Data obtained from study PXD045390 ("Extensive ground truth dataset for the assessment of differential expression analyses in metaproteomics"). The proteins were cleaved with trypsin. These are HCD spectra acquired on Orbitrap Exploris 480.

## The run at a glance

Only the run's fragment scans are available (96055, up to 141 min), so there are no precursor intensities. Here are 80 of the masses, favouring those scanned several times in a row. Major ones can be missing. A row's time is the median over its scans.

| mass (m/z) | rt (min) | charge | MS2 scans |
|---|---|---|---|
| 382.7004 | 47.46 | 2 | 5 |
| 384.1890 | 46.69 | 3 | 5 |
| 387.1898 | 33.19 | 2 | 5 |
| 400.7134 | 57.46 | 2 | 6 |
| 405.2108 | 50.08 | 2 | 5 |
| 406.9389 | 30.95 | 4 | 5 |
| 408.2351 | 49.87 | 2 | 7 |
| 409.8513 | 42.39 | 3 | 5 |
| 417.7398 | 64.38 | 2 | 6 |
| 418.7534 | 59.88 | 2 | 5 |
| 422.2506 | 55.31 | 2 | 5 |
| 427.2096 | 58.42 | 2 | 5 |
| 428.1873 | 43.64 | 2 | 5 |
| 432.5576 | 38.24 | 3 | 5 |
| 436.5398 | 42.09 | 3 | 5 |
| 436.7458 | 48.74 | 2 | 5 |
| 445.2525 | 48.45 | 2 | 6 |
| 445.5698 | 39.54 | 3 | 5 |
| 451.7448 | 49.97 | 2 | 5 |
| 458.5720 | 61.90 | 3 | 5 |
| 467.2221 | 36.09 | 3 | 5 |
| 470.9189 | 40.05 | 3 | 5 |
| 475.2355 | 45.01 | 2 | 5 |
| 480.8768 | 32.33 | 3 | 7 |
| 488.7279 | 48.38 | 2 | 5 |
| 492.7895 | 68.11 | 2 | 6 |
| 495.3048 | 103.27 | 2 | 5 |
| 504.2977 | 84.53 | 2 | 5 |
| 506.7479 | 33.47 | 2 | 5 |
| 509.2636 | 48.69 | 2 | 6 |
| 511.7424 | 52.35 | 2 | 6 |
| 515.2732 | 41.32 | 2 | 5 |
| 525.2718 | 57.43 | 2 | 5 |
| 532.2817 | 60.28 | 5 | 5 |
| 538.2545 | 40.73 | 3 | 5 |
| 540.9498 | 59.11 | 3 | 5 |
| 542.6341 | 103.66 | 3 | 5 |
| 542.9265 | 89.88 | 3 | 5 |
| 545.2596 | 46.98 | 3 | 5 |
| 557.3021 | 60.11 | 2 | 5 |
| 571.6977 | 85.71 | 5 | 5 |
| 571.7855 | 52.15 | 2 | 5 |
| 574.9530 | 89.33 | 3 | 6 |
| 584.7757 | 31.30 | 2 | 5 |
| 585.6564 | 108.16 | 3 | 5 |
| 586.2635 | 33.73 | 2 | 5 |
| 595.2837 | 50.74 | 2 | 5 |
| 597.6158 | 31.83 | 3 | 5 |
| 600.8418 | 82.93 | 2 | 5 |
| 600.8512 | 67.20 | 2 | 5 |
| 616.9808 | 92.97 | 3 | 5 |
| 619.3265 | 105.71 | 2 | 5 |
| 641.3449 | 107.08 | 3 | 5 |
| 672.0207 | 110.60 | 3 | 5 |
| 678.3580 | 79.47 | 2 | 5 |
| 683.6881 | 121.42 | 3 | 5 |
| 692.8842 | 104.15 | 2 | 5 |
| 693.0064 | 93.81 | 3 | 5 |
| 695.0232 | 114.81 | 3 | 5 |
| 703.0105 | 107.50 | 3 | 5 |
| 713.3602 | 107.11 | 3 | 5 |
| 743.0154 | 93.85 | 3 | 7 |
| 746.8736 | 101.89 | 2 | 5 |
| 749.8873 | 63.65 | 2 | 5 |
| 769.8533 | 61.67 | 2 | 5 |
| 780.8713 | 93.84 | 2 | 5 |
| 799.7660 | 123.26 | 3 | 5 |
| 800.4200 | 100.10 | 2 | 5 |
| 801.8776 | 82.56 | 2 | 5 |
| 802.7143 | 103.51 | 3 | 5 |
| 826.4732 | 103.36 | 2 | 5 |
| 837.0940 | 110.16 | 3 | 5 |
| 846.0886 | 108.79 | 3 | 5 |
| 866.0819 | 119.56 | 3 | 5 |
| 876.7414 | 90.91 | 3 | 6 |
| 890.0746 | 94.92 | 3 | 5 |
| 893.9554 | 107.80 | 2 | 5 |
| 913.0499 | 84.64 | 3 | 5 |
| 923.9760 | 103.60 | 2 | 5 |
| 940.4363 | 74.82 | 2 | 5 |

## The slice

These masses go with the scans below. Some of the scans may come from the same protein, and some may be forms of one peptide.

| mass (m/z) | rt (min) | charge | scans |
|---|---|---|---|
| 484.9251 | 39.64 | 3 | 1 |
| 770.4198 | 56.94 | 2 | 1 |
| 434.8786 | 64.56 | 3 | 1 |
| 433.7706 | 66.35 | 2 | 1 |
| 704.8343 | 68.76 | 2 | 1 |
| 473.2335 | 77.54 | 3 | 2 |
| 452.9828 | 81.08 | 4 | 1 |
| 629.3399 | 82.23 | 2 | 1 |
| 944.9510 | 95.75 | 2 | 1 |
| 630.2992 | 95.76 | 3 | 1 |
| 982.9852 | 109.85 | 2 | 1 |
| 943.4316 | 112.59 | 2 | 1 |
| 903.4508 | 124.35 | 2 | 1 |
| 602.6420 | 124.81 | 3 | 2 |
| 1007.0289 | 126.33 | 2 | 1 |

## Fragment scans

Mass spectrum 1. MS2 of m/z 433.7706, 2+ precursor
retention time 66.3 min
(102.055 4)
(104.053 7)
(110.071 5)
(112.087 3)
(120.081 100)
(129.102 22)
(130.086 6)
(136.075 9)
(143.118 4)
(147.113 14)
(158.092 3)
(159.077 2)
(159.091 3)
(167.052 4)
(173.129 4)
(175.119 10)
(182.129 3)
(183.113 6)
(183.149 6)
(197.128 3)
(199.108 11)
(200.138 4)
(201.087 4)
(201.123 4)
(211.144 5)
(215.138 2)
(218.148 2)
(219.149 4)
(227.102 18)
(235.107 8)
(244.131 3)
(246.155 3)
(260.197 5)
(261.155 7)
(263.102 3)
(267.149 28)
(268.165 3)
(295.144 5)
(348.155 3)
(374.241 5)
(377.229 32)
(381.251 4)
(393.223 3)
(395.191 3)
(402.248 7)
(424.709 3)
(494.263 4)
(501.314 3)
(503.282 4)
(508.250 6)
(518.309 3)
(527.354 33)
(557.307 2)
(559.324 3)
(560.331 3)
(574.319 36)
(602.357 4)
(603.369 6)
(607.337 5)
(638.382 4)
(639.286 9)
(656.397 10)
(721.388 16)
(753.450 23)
Peak labels:
y(1)	147.11
y(2)	260.20
y(5)	527.35
y(6)	656.40
y(7)	753.45
y(7)^2	377.23
b(2)	211.14
y(1)-H2O	129.10
y(1)-NH3	130.09
y(6)-H2O	638.38
a(2)	183.15
int. PAV	268.17
int. PAVL	381.25
int. PEPA	395.19
int. PEPAV	494.26
imm E	102.06
Candidate: LPEPAVLK, probability 98%
Protein: Type II toxin-antitoxin system HipA family toxin (pRL110273, Q1M6B4, Rhizobium johnstonii)
Likely interfering peptide: FFAELNK/2 at m/z 434.73, with y(2) 261.16, b(2) 295.14, y(3) 374.24, y(4) 503.28, y(5) 574.32, y(6) 721.39

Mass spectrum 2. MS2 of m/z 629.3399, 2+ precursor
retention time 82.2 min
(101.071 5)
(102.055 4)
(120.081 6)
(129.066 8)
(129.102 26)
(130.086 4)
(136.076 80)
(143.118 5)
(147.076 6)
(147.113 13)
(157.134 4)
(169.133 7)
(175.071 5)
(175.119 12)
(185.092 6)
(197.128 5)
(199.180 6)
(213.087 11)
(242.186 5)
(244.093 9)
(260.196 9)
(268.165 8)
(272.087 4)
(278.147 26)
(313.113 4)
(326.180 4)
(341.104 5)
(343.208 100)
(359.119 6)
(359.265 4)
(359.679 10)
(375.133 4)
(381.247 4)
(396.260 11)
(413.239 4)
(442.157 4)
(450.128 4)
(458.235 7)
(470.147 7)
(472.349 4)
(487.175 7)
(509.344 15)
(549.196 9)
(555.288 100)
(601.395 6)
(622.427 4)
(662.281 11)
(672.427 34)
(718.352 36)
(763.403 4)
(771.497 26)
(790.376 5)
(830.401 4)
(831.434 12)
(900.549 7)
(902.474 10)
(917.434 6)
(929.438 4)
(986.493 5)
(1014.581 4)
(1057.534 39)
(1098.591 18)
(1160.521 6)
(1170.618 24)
Peak labels:
y(1)	147.11
y(2)	260.20
y(3)	359.27
y(4)	472.35
y(5)	601.40
y(6)	672.43
y(7)	771.50
y(9)	1014.58
b(2)	129.07
b(3)	244.09
b(5)	487.18
y(1)-H2O	129.10
y(1)-NH3	130.09
y(2)-H2O	242.19
b(5)-NH3	470.15
a(2)	101.07
imm E	102.06
Candidate: AGDNEVAELVIK, probability 99%
Protein: Esterase (RL3124, Q1MEL5, Rhizobium johnstonii)
Likely interfering peptide: SSDC[Carbamidomethyl]VLKPVAIYPDPAR/3 at m/z 629.99, with b(2) 175.07, y(1) 175.12, y(3) 343.21, b(4) 450.13, y(4) 458.24, b(5) 549.20, y(5) 555.29, b(6) 662.28, y(6) 718.35, b(7) 790.38, y(7) 831.43, y(8) 902.47, b(9) 986.49, b(10) 1057.53, y(10) 1098.59, b(11) 1170.62

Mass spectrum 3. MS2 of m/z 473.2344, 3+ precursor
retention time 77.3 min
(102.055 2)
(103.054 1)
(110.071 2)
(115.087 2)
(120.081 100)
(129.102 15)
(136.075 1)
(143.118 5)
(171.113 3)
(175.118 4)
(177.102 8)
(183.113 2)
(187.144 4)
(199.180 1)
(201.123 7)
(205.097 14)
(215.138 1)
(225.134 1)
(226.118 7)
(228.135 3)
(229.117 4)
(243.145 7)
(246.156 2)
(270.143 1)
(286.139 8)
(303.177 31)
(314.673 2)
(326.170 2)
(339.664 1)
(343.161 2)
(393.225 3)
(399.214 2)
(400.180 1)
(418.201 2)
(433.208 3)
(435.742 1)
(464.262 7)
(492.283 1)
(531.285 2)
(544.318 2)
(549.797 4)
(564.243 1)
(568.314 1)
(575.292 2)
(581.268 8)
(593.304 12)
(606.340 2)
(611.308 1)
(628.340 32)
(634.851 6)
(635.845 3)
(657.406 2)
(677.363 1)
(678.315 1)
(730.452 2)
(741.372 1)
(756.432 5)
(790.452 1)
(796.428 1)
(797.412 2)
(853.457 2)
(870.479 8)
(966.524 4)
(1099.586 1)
Peak labels:
y(1)	175.12
y(2)	246.16
y(3)	393.23
y(4)	464.26
y(5)	593.30
b(2)	215.14
b(5)	581.27
b(6)	678.32
b(6)^2	339.66
y(5)-H2O	575.29
b(5)-NH3	564.24
a(2)	187.14
imm E	102.06
imm H	110.07
imm F	120.08
Candidate: LTHDNPFEAFAR, probability 99%
Protein: Esterase (RL3124, Q1MEL5, Rhizobium johnstonii)
Likely interfering peptide: FGLDINKPLDQR/3 at m/z 472.59, with b(2) 205.10, y(2) 303.18, y(3) 418.20, b(4) 433.21, y(4) 531.29, y(5) 628.34, y(6) 756.43, y(7) 870.48

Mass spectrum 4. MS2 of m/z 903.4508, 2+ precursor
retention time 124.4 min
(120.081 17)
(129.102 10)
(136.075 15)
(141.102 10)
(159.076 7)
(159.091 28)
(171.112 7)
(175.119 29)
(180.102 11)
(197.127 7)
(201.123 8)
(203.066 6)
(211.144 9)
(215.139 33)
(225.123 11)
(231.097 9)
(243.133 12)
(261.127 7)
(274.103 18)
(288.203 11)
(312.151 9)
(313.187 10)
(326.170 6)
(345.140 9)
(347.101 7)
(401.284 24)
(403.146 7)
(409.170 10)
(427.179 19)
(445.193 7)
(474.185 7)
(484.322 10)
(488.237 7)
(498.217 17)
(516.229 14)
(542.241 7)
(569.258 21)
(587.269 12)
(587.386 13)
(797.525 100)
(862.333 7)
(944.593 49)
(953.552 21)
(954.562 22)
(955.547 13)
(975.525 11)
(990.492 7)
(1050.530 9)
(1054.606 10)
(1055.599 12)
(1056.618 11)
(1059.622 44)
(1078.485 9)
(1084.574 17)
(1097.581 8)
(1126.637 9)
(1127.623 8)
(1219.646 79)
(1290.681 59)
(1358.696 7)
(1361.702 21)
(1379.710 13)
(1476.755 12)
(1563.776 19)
Peak labels:
y(1)	175.12
y(2)	288.20
y(3)	401.28
y(5)	587.39
y(7)	797.53
y(8)	944.59
y(9)	1059.62
y(10)	1219.65
y(11)	1290.68
y(12)	1361.70
y(13)	1476.76
y(14)	1563.78
b(2)	243.13
b(4)	445.19
b(5)	516.23
b(6)	587.27
b(8)	862.33
b(2)-H2O	225.12
b(3)-H2O	312.15
b(4)-H2O	427.18
b(5)-H2O	498.22
b(6)-H2O	569.26
a(2)	215.14
a(5)	488.24
int. LS	201.12
int. SD	203.07
int. PL	211.14
int. SDA	274.10
int. SDAA	345.14
int. AC[Carbamidomethyl]D	347.10
imm F	120.08
Candidate: ELSDAAC[Carbamidomethyl]DFPLSVLIR, probability 90%
Protein: Glycerophosphoryl diester phosphodiesterase (pRL90266, Q1M8H6, Rhizobium johnstonii)

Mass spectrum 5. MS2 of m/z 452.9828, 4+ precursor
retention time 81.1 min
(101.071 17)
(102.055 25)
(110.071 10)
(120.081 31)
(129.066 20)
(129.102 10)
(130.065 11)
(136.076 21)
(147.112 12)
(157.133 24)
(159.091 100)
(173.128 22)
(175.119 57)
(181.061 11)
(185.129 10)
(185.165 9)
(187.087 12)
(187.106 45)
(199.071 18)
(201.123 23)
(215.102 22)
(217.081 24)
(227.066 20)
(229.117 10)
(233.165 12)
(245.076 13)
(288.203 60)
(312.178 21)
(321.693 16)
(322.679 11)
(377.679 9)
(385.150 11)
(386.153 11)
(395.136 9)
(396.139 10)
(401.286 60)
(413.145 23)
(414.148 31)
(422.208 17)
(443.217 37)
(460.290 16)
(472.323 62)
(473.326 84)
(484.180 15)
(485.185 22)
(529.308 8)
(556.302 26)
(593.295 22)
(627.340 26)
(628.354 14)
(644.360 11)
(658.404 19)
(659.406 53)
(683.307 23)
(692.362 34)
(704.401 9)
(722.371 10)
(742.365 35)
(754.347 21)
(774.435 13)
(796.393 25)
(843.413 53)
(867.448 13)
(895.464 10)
Peak labels:
y(1)	175.12
y(2)	312.18
y(3)	443.22
y(4)	556.30
y(5)	627.34
y(6)	742.37
y(7)	843.41
y(7)^2	422.21
b(2)	129.07
b(7)	754.35
b(7)^2	377.68
a(2)	101.07
imm E	102.06
imm H	110.07
Candidate: AGERPQDLVTDALMHR, probability 99%
Protein: Glycerophosphoryl diester phosphodiesterase (pRL90266, Q1M8H6, Rhizobium johnstonii)

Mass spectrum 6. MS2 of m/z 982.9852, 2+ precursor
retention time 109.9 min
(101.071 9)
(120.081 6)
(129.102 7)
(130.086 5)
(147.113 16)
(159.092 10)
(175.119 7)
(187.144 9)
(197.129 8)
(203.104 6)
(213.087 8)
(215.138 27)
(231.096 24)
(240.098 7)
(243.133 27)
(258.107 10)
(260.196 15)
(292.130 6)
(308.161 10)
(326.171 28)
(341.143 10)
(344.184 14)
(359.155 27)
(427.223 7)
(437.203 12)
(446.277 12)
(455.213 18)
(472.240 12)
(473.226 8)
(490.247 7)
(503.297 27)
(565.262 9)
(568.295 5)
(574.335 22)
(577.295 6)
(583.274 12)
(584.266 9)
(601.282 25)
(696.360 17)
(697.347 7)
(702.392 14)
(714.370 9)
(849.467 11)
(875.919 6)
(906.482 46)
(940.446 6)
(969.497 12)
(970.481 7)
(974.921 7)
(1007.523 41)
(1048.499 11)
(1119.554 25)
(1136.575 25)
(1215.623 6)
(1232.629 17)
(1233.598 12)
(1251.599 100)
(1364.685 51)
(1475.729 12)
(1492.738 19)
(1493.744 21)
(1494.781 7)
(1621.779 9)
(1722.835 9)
Peak labels:
y(1)	147.11
y(2)	260.20
y(3)	446.28
y(4)	503.30
y(5)	574.34
y(6)	702.39
y(7)	849.47
y(8)	906.48
y(9)	1007.52
y(10)	1136.58
y(11)	1251.60
y(12)	1364.69
y(13)	1492.74
y(14)	1621.78
y(15)	1722.84
b(2)	243.13
b(3)	344.18
b(4)	473.23
b(5)	601.28
b(6)	714.37
y(1)-H2O	129.10
y(1)-NH3	130.09
y(10)-NH3	1119.55
y(11)-H2O	1233.60
y(13)-NH3	1475.73
b(3)-H2O	326.17
b(4)-H2O	455.21
b(5)-H2O	583.27
b(6)-H2O	696.36
b(6)-NH3	697.35
a(2)	215.14
int. TE-CO	203.10
int. TE-H2O	213.09
int. TE	231.10
int. EQ-H2O	240.10
int. EQ	258.11
int. TEQ-H2O	341.14
int. TEQ	359.16
int. LTEQ	472.24
imm Q	101.07
imm F	120.08
imm W	159.09
y(13)+i	1493.74
Candidate: ELTEQIDETGFQAGWIK, probability 99%
Protein: Esterase (RL3124, Q1MEL5, Rhizobium johnstonii)

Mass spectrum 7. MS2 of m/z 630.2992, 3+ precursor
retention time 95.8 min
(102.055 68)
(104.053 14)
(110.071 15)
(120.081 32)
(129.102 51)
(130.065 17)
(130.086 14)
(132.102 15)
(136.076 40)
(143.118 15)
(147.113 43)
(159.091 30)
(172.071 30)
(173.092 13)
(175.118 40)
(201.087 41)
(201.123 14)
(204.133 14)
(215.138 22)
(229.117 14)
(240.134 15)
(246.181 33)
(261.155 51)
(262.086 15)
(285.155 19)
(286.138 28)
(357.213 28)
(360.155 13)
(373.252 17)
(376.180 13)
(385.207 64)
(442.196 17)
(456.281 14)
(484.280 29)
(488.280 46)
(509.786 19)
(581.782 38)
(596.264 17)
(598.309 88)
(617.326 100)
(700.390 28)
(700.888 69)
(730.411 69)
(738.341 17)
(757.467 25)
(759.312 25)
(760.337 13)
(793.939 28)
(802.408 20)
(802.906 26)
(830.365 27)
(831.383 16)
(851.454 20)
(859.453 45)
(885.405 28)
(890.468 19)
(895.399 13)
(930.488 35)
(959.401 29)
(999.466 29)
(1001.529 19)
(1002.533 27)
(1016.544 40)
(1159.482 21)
Peak labels:
y(1)	175.12
y(3)	373.25
y(4)	488.28
y(5)	617.33
y(6)	730.41
y(7)	859.45
y(8)	930.49
b(4)	442.20
b(6)	596.26
b(8)	830.37
b(9)	959.40
b(11)	1159.48
y(16)-H2O^2	885.41
a(3)	286.14
imm E	102.06
imm Y	136.08
Candidate: TPDQPGYAEAEIEDVVR, probability 99%
Protein: Esterase (RL3124, Q1MEL5, Rhizobium johnstonii)

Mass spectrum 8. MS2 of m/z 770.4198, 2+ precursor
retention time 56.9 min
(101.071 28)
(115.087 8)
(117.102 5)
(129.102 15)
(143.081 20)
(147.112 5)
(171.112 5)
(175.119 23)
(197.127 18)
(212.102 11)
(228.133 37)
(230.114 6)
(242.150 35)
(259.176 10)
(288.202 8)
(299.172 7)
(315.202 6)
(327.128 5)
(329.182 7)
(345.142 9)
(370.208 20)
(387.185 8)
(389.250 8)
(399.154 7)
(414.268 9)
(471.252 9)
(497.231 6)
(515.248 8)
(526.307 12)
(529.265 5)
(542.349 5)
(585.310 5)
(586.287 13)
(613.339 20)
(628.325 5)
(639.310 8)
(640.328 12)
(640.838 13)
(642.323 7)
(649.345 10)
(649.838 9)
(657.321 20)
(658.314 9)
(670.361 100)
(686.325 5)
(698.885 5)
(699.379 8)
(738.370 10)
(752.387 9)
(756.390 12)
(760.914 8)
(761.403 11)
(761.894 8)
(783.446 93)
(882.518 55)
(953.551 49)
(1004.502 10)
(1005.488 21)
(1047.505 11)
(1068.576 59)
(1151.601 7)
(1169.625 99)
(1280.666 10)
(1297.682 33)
Peak labels:
y(1)	175.12
y(2)	288.20
y(3)	389.25
y(4)	526.31
y(5)	613.34
y(6)	670.36
y(7)	783.45
y(8)	882.52
y(9)	953.55
y(10)	1068.58
y(11)	1169.63
y(11)^2	585.31
y(12)	1297.68
y(12)^2	649.35
y(13)^2	698.89
b(2)	143.08
b(3)	242.15
b(4)	370.21
b(5)	471.25
b(6)	586.29
b(7)	657.32
b(8)	756.39
y(12)-NH3	1280.67
y(12)-NH3^2	640.84
b(7)-H2O	639.31
b(8)-H2O	738.37
a(2)	115.09
precursor-H2O^2	760.91
precursor-NH3^2	761.40
int. AV	171.11
int. QT-H2O	212.10
int. VQ	228.13
int. QT	230.11
int. AVQ	299.17
int. QTD-H2O	327.13
int. VQT	329.18
int. QTD	345.14
int. TDAV	387.19
imm Q	101.07
Candidate: AAVQTDAVIGSHTIR picked at isotope +1, probability 99%
Protein: Esterase (RL3124, Q1MEL5, Rhizobium johnstonii)

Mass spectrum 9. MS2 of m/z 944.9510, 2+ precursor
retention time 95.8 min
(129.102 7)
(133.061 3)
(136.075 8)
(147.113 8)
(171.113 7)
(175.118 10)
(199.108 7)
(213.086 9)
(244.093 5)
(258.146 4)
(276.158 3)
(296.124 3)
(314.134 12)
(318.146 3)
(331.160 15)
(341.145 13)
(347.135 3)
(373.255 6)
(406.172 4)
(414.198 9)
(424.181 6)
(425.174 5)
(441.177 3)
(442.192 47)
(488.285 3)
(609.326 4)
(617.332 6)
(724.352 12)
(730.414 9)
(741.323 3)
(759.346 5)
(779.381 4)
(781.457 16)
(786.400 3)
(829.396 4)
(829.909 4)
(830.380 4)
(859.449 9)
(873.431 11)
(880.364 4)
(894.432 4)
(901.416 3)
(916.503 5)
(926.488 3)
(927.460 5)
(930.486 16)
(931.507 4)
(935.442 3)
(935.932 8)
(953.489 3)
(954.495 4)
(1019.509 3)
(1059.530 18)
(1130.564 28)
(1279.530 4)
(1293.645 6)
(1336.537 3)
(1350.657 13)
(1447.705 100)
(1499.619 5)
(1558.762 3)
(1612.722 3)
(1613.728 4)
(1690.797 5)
Same neutral mass as scan 7, at another charge and at about the same time. Shared peaks include that scan's b(8), y(1), y(3), y(4), y(5), y(6), y(7) and y(8).
Peak labels:
y(1)	175.12
y(3)	373.26
y(4)	488.29
y(5)	617.33
y(6)	730.41
y(7)	859.45
y(8)	930.49
y(9)	1059.53
y(10)	1130.56
y(11)	1293.65
y(12)	1350.66
y(13)	1447.71
y(13)^2	724.35
y(15)	1690.80
y(16)^2	894.43
b(2)	199.11
b(3)	314.13
b(4)	442.19
b(8)	830.38
y(14)-NH3	1558.76
y(14)-H2O^2	779.38
b(3)-H2O	296.12
b(4)-H2O	424.18
b(4)-NH3	425.17
b(7)-H2O	741.32
b(14)-NH3	1499.62
a(2)	171.11
a(4)	414.20
precursor-H2O^2	935.93
int. PD	213.09
int. DQ	244.09
int. PGY	318.15
int. PDQ	341.15
imm Y	136.08
Candidate: TPDQPGYAEAEIEDVVR, probability 99%
Protein: Esterase (RL3124, Q1MEL5, Rhizobium johnstonii)

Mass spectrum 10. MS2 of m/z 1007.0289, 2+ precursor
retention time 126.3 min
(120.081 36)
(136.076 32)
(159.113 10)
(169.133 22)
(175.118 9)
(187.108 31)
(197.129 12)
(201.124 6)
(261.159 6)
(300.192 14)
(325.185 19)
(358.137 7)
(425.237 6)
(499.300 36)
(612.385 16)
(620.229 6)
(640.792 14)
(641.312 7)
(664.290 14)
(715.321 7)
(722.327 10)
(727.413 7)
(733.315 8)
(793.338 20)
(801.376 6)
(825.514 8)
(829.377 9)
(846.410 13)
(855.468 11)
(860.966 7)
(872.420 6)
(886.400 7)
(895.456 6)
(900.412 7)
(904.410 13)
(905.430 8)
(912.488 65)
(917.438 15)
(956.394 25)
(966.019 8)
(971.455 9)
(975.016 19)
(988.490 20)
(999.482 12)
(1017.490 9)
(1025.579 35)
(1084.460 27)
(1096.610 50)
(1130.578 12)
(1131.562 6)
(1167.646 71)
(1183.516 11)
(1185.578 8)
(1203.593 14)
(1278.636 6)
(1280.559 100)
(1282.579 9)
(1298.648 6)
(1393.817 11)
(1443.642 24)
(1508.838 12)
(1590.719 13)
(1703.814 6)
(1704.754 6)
Peak labels:
y(1)	175.12
y(5)	499.30
y(6)	612.39
y(7)	727.41
y(8)	855.47
y(9)	912.49
y(10)	1025.58
y(11)	1096.61
y(12)	1167.65
y(14)	1393.82
y(15)	1508.84
b(4)	358.14
b(6)	620.23
b(7)	733.32
b(8)	846.41
b(9)	917.44
y(9)-NH3	895.46
b(8)-NH3	829.38
b(9)-NH3	900.41
b(10)-NH3	971.46
int. PGAV	325.19
imm F	120.08
Candidate: AGNDFDLLAALGQDLPGAVR, probability 99%
Protein: Type II toxin-antitoxin system HipA family toxin (pRL110273, Q1M6B4, Rhizobium johnstonii)
Likely interfering peptide: SVLPVFEETNSILFYPVQYEGEESSR/3 at m/z 1007.15, with b(2) 187.11, b(3) 300.19, y(6) 664.29, y(7) 793.34, y(8) 956.39, y(9) 1084.46, y(10) 1183.52, b(11) 1203.59, y(12) 1443.64

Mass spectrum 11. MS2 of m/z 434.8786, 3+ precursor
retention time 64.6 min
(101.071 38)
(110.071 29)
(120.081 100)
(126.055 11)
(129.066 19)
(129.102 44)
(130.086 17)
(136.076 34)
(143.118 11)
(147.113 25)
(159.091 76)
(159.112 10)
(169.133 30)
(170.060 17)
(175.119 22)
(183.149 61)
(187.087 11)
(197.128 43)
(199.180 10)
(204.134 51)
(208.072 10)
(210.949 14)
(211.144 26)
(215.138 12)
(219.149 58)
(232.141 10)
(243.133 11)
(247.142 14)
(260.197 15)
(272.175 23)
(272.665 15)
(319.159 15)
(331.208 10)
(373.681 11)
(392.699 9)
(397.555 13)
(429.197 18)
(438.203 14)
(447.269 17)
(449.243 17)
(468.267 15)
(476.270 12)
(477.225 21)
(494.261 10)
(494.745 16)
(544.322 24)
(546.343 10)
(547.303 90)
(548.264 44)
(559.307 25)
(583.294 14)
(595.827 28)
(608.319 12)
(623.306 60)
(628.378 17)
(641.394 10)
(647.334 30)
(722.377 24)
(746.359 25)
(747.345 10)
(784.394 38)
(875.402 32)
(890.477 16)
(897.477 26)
Peak labels:
y(1)	175.12
y(2)	232.14
y(3)	331.21
y(4)	468.27
y(5)	583.29
y(6)	746.36
y(6)^2	373.68
y(7)	875.40
y(7)^2	438.20
y(8)^2	494.75
y(10)^2	623.31
b(2)	129.07
a(2)	101.07
imm H	110.07
imm Y	136.08
imm W	159.09
Candidate: GAWIEYDHVGR, probability 99%
Protein: Esterase (RL3124, Q1MEL5, Rhizobium johnstonii)

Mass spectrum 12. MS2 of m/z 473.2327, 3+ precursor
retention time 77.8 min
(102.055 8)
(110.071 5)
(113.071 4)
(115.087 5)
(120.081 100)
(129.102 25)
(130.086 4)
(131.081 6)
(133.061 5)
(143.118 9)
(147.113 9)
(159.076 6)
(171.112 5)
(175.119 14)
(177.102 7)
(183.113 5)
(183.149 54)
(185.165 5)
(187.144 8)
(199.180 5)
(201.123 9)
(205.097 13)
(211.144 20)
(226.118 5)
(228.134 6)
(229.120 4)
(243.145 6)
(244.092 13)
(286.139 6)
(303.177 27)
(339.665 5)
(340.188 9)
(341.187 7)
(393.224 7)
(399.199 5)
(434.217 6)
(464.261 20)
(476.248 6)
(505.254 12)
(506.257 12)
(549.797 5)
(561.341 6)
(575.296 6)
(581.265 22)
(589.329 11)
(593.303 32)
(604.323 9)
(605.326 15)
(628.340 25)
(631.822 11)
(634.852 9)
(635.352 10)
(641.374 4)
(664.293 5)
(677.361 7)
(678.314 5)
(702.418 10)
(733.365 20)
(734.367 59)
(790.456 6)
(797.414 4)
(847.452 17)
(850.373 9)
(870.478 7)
The same precursor as scan 3 and at about the same time. The peaks in common include that scan's b(5), b(6), b(6)^2, y(1), y(3), y(4) and y(5).
Peak labels:
y(1)	175.12
y(3)	393.22
y(4)	464.26
y(5)	593.30
b(5)	581.27
b(6)	678.31
b(6)^2	339.67
y(5)-H2O	575.30
a(2)	187.14
imm E	102.06
imm H	110.07
imm F	120.08
Candidate: LTHDNPFEAFAR, probability 99%
Protein: Esterase (RL3124, Q1MEL5, Rhizobium johnstonii)

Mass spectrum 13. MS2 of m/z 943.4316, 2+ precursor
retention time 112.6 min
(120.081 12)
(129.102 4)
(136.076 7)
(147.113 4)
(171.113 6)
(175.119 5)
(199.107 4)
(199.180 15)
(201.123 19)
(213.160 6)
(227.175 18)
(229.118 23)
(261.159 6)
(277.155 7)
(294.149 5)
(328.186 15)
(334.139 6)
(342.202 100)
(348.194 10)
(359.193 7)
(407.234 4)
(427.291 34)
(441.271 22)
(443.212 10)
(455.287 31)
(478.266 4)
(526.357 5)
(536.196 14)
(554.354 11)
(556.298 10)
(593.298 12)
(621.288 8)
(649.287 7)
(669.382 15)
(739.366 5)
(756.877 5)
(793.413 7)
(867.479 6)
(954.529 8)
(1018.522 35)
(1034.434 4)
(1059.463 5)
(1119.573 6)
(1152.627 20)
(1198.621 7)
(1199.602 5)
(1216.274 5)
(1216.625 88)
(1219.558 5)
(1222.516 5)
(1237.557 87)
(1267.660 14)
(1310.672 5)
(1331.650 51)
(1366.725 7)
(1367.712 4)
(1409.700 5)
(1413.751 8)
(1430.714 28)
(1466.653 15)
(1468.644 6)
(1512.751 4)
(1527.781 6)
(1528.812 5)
Peak labels:
y(1)	147.11
y(11)	1237.56
b(5)	536.20
b(6)	649.29
y(1)-H2O	129.10
y(11)-H2O	1219.56
a(6)	621.29
imm F	120.08
Candidate: SDFEGIPEEFDTLSDGK, probability 30%; else LYAAPFYGESSMVMYR picked at isotope +1, probability 20%; else other, probability 50%
Protein: Type II toxin-antitoxin system HipA family toxin (pRL110273, Q1M6B4, Rhizobium johnstonii), if the peptide is right
Likely interfering peptide: LLDIVDPTPQTVDALM[Oxidation]K/2 at m/z 943.00, with b(2) 227.18, y(2) 294.15, b(3) 342.20, y(3) 407.23, b(4) 455.29, y(4) 478.27, b(5) 554.35, y(5) 593.30, b(6) 669.38, y(7) 793.41, b(8) 867.48, y(9) 1018.52, y(10) 1119.57, y(11) 1216.63, y(12) 1331.65, y(13) 1430.71

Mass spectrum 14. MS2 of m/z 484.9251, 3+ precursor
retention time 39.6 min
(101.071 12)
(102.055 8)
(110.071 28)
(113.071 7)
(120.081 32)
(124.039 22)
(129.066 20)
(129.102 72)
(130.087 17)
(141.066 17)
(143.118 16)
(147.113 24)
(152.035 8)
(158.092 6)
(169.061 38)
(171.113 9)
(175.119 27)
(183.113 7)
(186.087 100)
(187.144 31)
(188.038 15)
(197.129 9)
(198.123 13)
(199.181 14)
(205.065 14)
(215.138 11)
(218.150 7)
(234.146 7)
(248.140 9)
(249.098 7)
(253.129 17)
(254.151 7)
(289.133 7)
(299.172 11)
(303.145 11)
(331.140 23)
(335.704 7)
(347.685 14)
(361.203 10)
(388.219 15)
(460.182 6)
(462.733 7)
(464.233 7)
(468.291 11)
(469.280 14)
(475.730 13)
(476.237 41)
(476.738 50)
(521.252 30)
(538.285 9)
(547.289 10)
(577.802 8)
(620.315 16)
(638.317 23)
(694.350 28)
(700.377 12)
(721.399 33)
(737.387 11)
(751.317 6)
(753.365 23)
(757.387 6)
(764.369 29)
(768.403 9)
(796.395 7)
Peak labels: no assignments
Candidate: no peptide assigned

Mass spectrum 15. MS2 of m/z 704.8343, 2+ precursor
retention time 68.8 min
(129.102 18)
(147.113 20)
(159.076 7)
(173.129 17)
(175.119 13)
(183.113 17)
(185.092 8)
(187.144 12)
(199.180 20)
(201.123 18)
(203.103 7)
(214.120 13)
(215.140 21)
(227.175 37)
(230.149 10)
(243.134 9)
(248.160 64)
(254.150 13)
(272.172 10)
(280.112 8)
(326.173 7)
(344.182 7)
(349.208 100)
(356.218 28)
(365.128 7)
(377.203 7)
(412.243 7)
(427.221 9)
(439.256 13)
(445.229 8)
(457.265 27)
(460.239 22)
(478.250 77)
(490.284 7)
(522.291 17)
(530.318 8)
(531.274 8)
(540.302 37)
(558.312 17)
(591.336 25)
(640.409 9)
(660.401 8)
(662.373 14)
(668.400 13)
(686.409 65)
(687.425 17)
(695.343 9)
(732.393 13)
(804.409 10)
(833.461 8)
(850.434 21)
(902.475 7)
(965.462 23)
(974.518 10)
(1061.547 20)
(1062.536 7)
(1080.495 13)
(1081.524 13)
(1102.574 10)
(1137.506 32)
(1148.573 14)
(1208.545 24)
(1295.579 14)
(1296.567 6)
Peak labels:
y(1)	147.11
y(2)	248.16
y(3)	377.20
y(4)	490.28
y(6)	662.37
y(8)	850.43
y(9)	965.46
y(10)	1080.50
y(11)	1137.51
y(12)	1208.55
y(13)	1295.58
b(2)	201.12
y(1)-H2O	129.10
y(2)-H2O	230.15
b(2)-H2O	183.11
b(3)-H2O	254.15
a(2)	173.13
int. LET-H2O	326.17
int. LET	344.18
Candidate: LSAGDDGMTALETK, probability 99%
Protein: Esterase (RL3124, Q1MEL5, Rhizobium johnstonii)
Likely interfering peptide: C[Carbamidomethyl]FGAGIVSSPSEAK/2 at m/z 705.34, with b(3) 365.13, y(5) 531.27, y(8) 804.41, y(10) 974.52, y(12) 1102.57

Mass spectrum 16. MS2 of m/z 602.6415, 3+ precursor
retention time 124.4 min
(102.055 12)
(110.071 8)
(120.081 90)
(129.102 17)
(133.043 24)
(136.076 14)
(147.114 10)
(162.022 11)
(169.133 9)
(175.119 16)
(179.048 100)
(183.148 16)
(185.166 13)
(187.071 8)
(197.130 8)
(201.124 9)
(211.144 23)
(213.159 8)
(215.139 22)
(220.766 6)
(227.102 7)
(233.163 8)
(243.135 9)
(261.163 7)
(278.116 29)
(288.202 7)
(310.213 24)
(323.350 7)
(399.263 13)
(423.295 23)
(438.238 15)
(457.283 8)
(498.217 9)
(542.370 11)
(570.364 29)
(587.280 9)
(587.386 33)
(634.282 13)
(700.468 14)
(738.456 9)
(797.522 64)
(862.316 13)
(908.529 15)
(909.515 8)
Same neutral mass as scan 4, at another charge and at about the same time. Recurring here: scan 4's b(2), b(8), y(1), y(2), y(5) and y(7).
Peak labels:
y(1)	175.12
y(2)	288.20
y(5)	587.39
y(6)	700.47
y(7)	797.52
y(7)^2	399.26
b(2)	243.14
b(8)	862.32
y(5)-NH3	570.36
b(5)-H2O	498.22
a(1)	102.06
a(2)	215.14
int. PL-CO	183.15
int. VL-CO	185.17
int. DA	187.07
int. LS	201.12
int. PL	211.14
int. VL	213.16
imm F	120.08
imm C(cam)	133.04
Candidate: ELSDAAC[Carbamidomethyl]DFPLSVLIR, probability 90%
Protein: Glycerophosphoryl diester phosphodiesterase (pRL90266, Q1M8H6, Rhizobium johnstonii)

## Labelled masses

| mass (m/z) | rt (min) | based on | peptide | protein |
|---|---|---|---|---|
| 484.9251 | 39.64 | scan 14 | no label | - |
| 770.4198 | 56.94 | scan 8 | AAVQTDAVIGSHTIR picked at isotope +1 | Esterase (Q1MEL5) |
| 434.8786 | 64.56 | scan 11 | GAWIEYDHVGR | Esterase (Q1MEL5) |
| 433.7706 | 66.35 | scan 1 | LPEPAVLK | Type II toxin-antitoxin system HipA family toxin (Q1M6B4) |
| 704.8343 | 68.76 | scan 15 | LSAGDDGMTALETK | Esterase (Q1MEL5) |
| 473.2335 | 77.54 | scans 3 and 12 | LTHDNPFEAFAR | Esterase (Q1MEL5) |
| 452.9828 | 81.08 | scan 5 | AGERPQDLVTDALMHR | Glycerophosphoryl diester phosphodiesterase (Q1M8H6) |
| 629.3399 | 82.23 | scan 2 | AGDNEVAELVIK | Esterase (Q1MEL5) |
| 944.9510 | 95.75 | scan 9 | TPDQPGYAEAEIEDVVR | Esterase (Q1MEL5) |
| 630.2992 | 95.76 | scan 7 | TPDQPGYAEAEIEDVVR | Esterase (Q1MEL5) |
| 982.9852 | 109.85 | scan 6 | ELTEQIDETGFQAGWIK | Esterase (Q1MEL5) |
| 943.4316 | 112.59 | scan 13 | SDFEGIPEEFDTLSDGK (only a guess) | Type II toxin-antitoxin system HipA family toxin (Q1M6B4), if the peptide is right |
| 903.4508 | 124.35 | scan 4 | ELSDAAC[Carbamidomethyl]DFPLSVLIR | Glycerophosphoryl diester phosphodiesterase (Q1M8H6) |
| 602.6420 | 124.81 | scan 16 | ELSDAAC[Carbamidomethyl]DFPLSVLIR | Glycerophosphoryl diester phosphodiesterase (Q1M8H6) |
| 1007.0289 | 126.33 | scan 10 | AGNDFDLLAALGQDLPGAVR | Type II toxin-antitoxin system HipA family toxin (Q1M6B4) |

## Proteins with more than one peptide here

- Scans 1 and 10: 2 peptides of Type II toxin-antitoxin system HipA family toxin (pRL110273, Q1M6B4, Rhizobium johnstonii). These scans cover residues 100-119 and 364-371 of its 418 residues. Scan 13 may belong here too.
- Scans 2, 3, 6, 7, 8, 9, 11, 12 and 15: 7 peptides of Esterase (RL3124, Q1MEL5, Rhizobium johnstonii). These scans cover residues 31-47, 121-151, 159-173, 215-237 and 293-304 of its 304 residues.
- Scans 4, 5 and 16: 2 peptides of Glycerophosphoryl diester phosphodiesterase (pRL90266, Q1M8H6, Rhizobium johnstonii). These scans cover residues 153-168 and 192-207 of its 259 residues.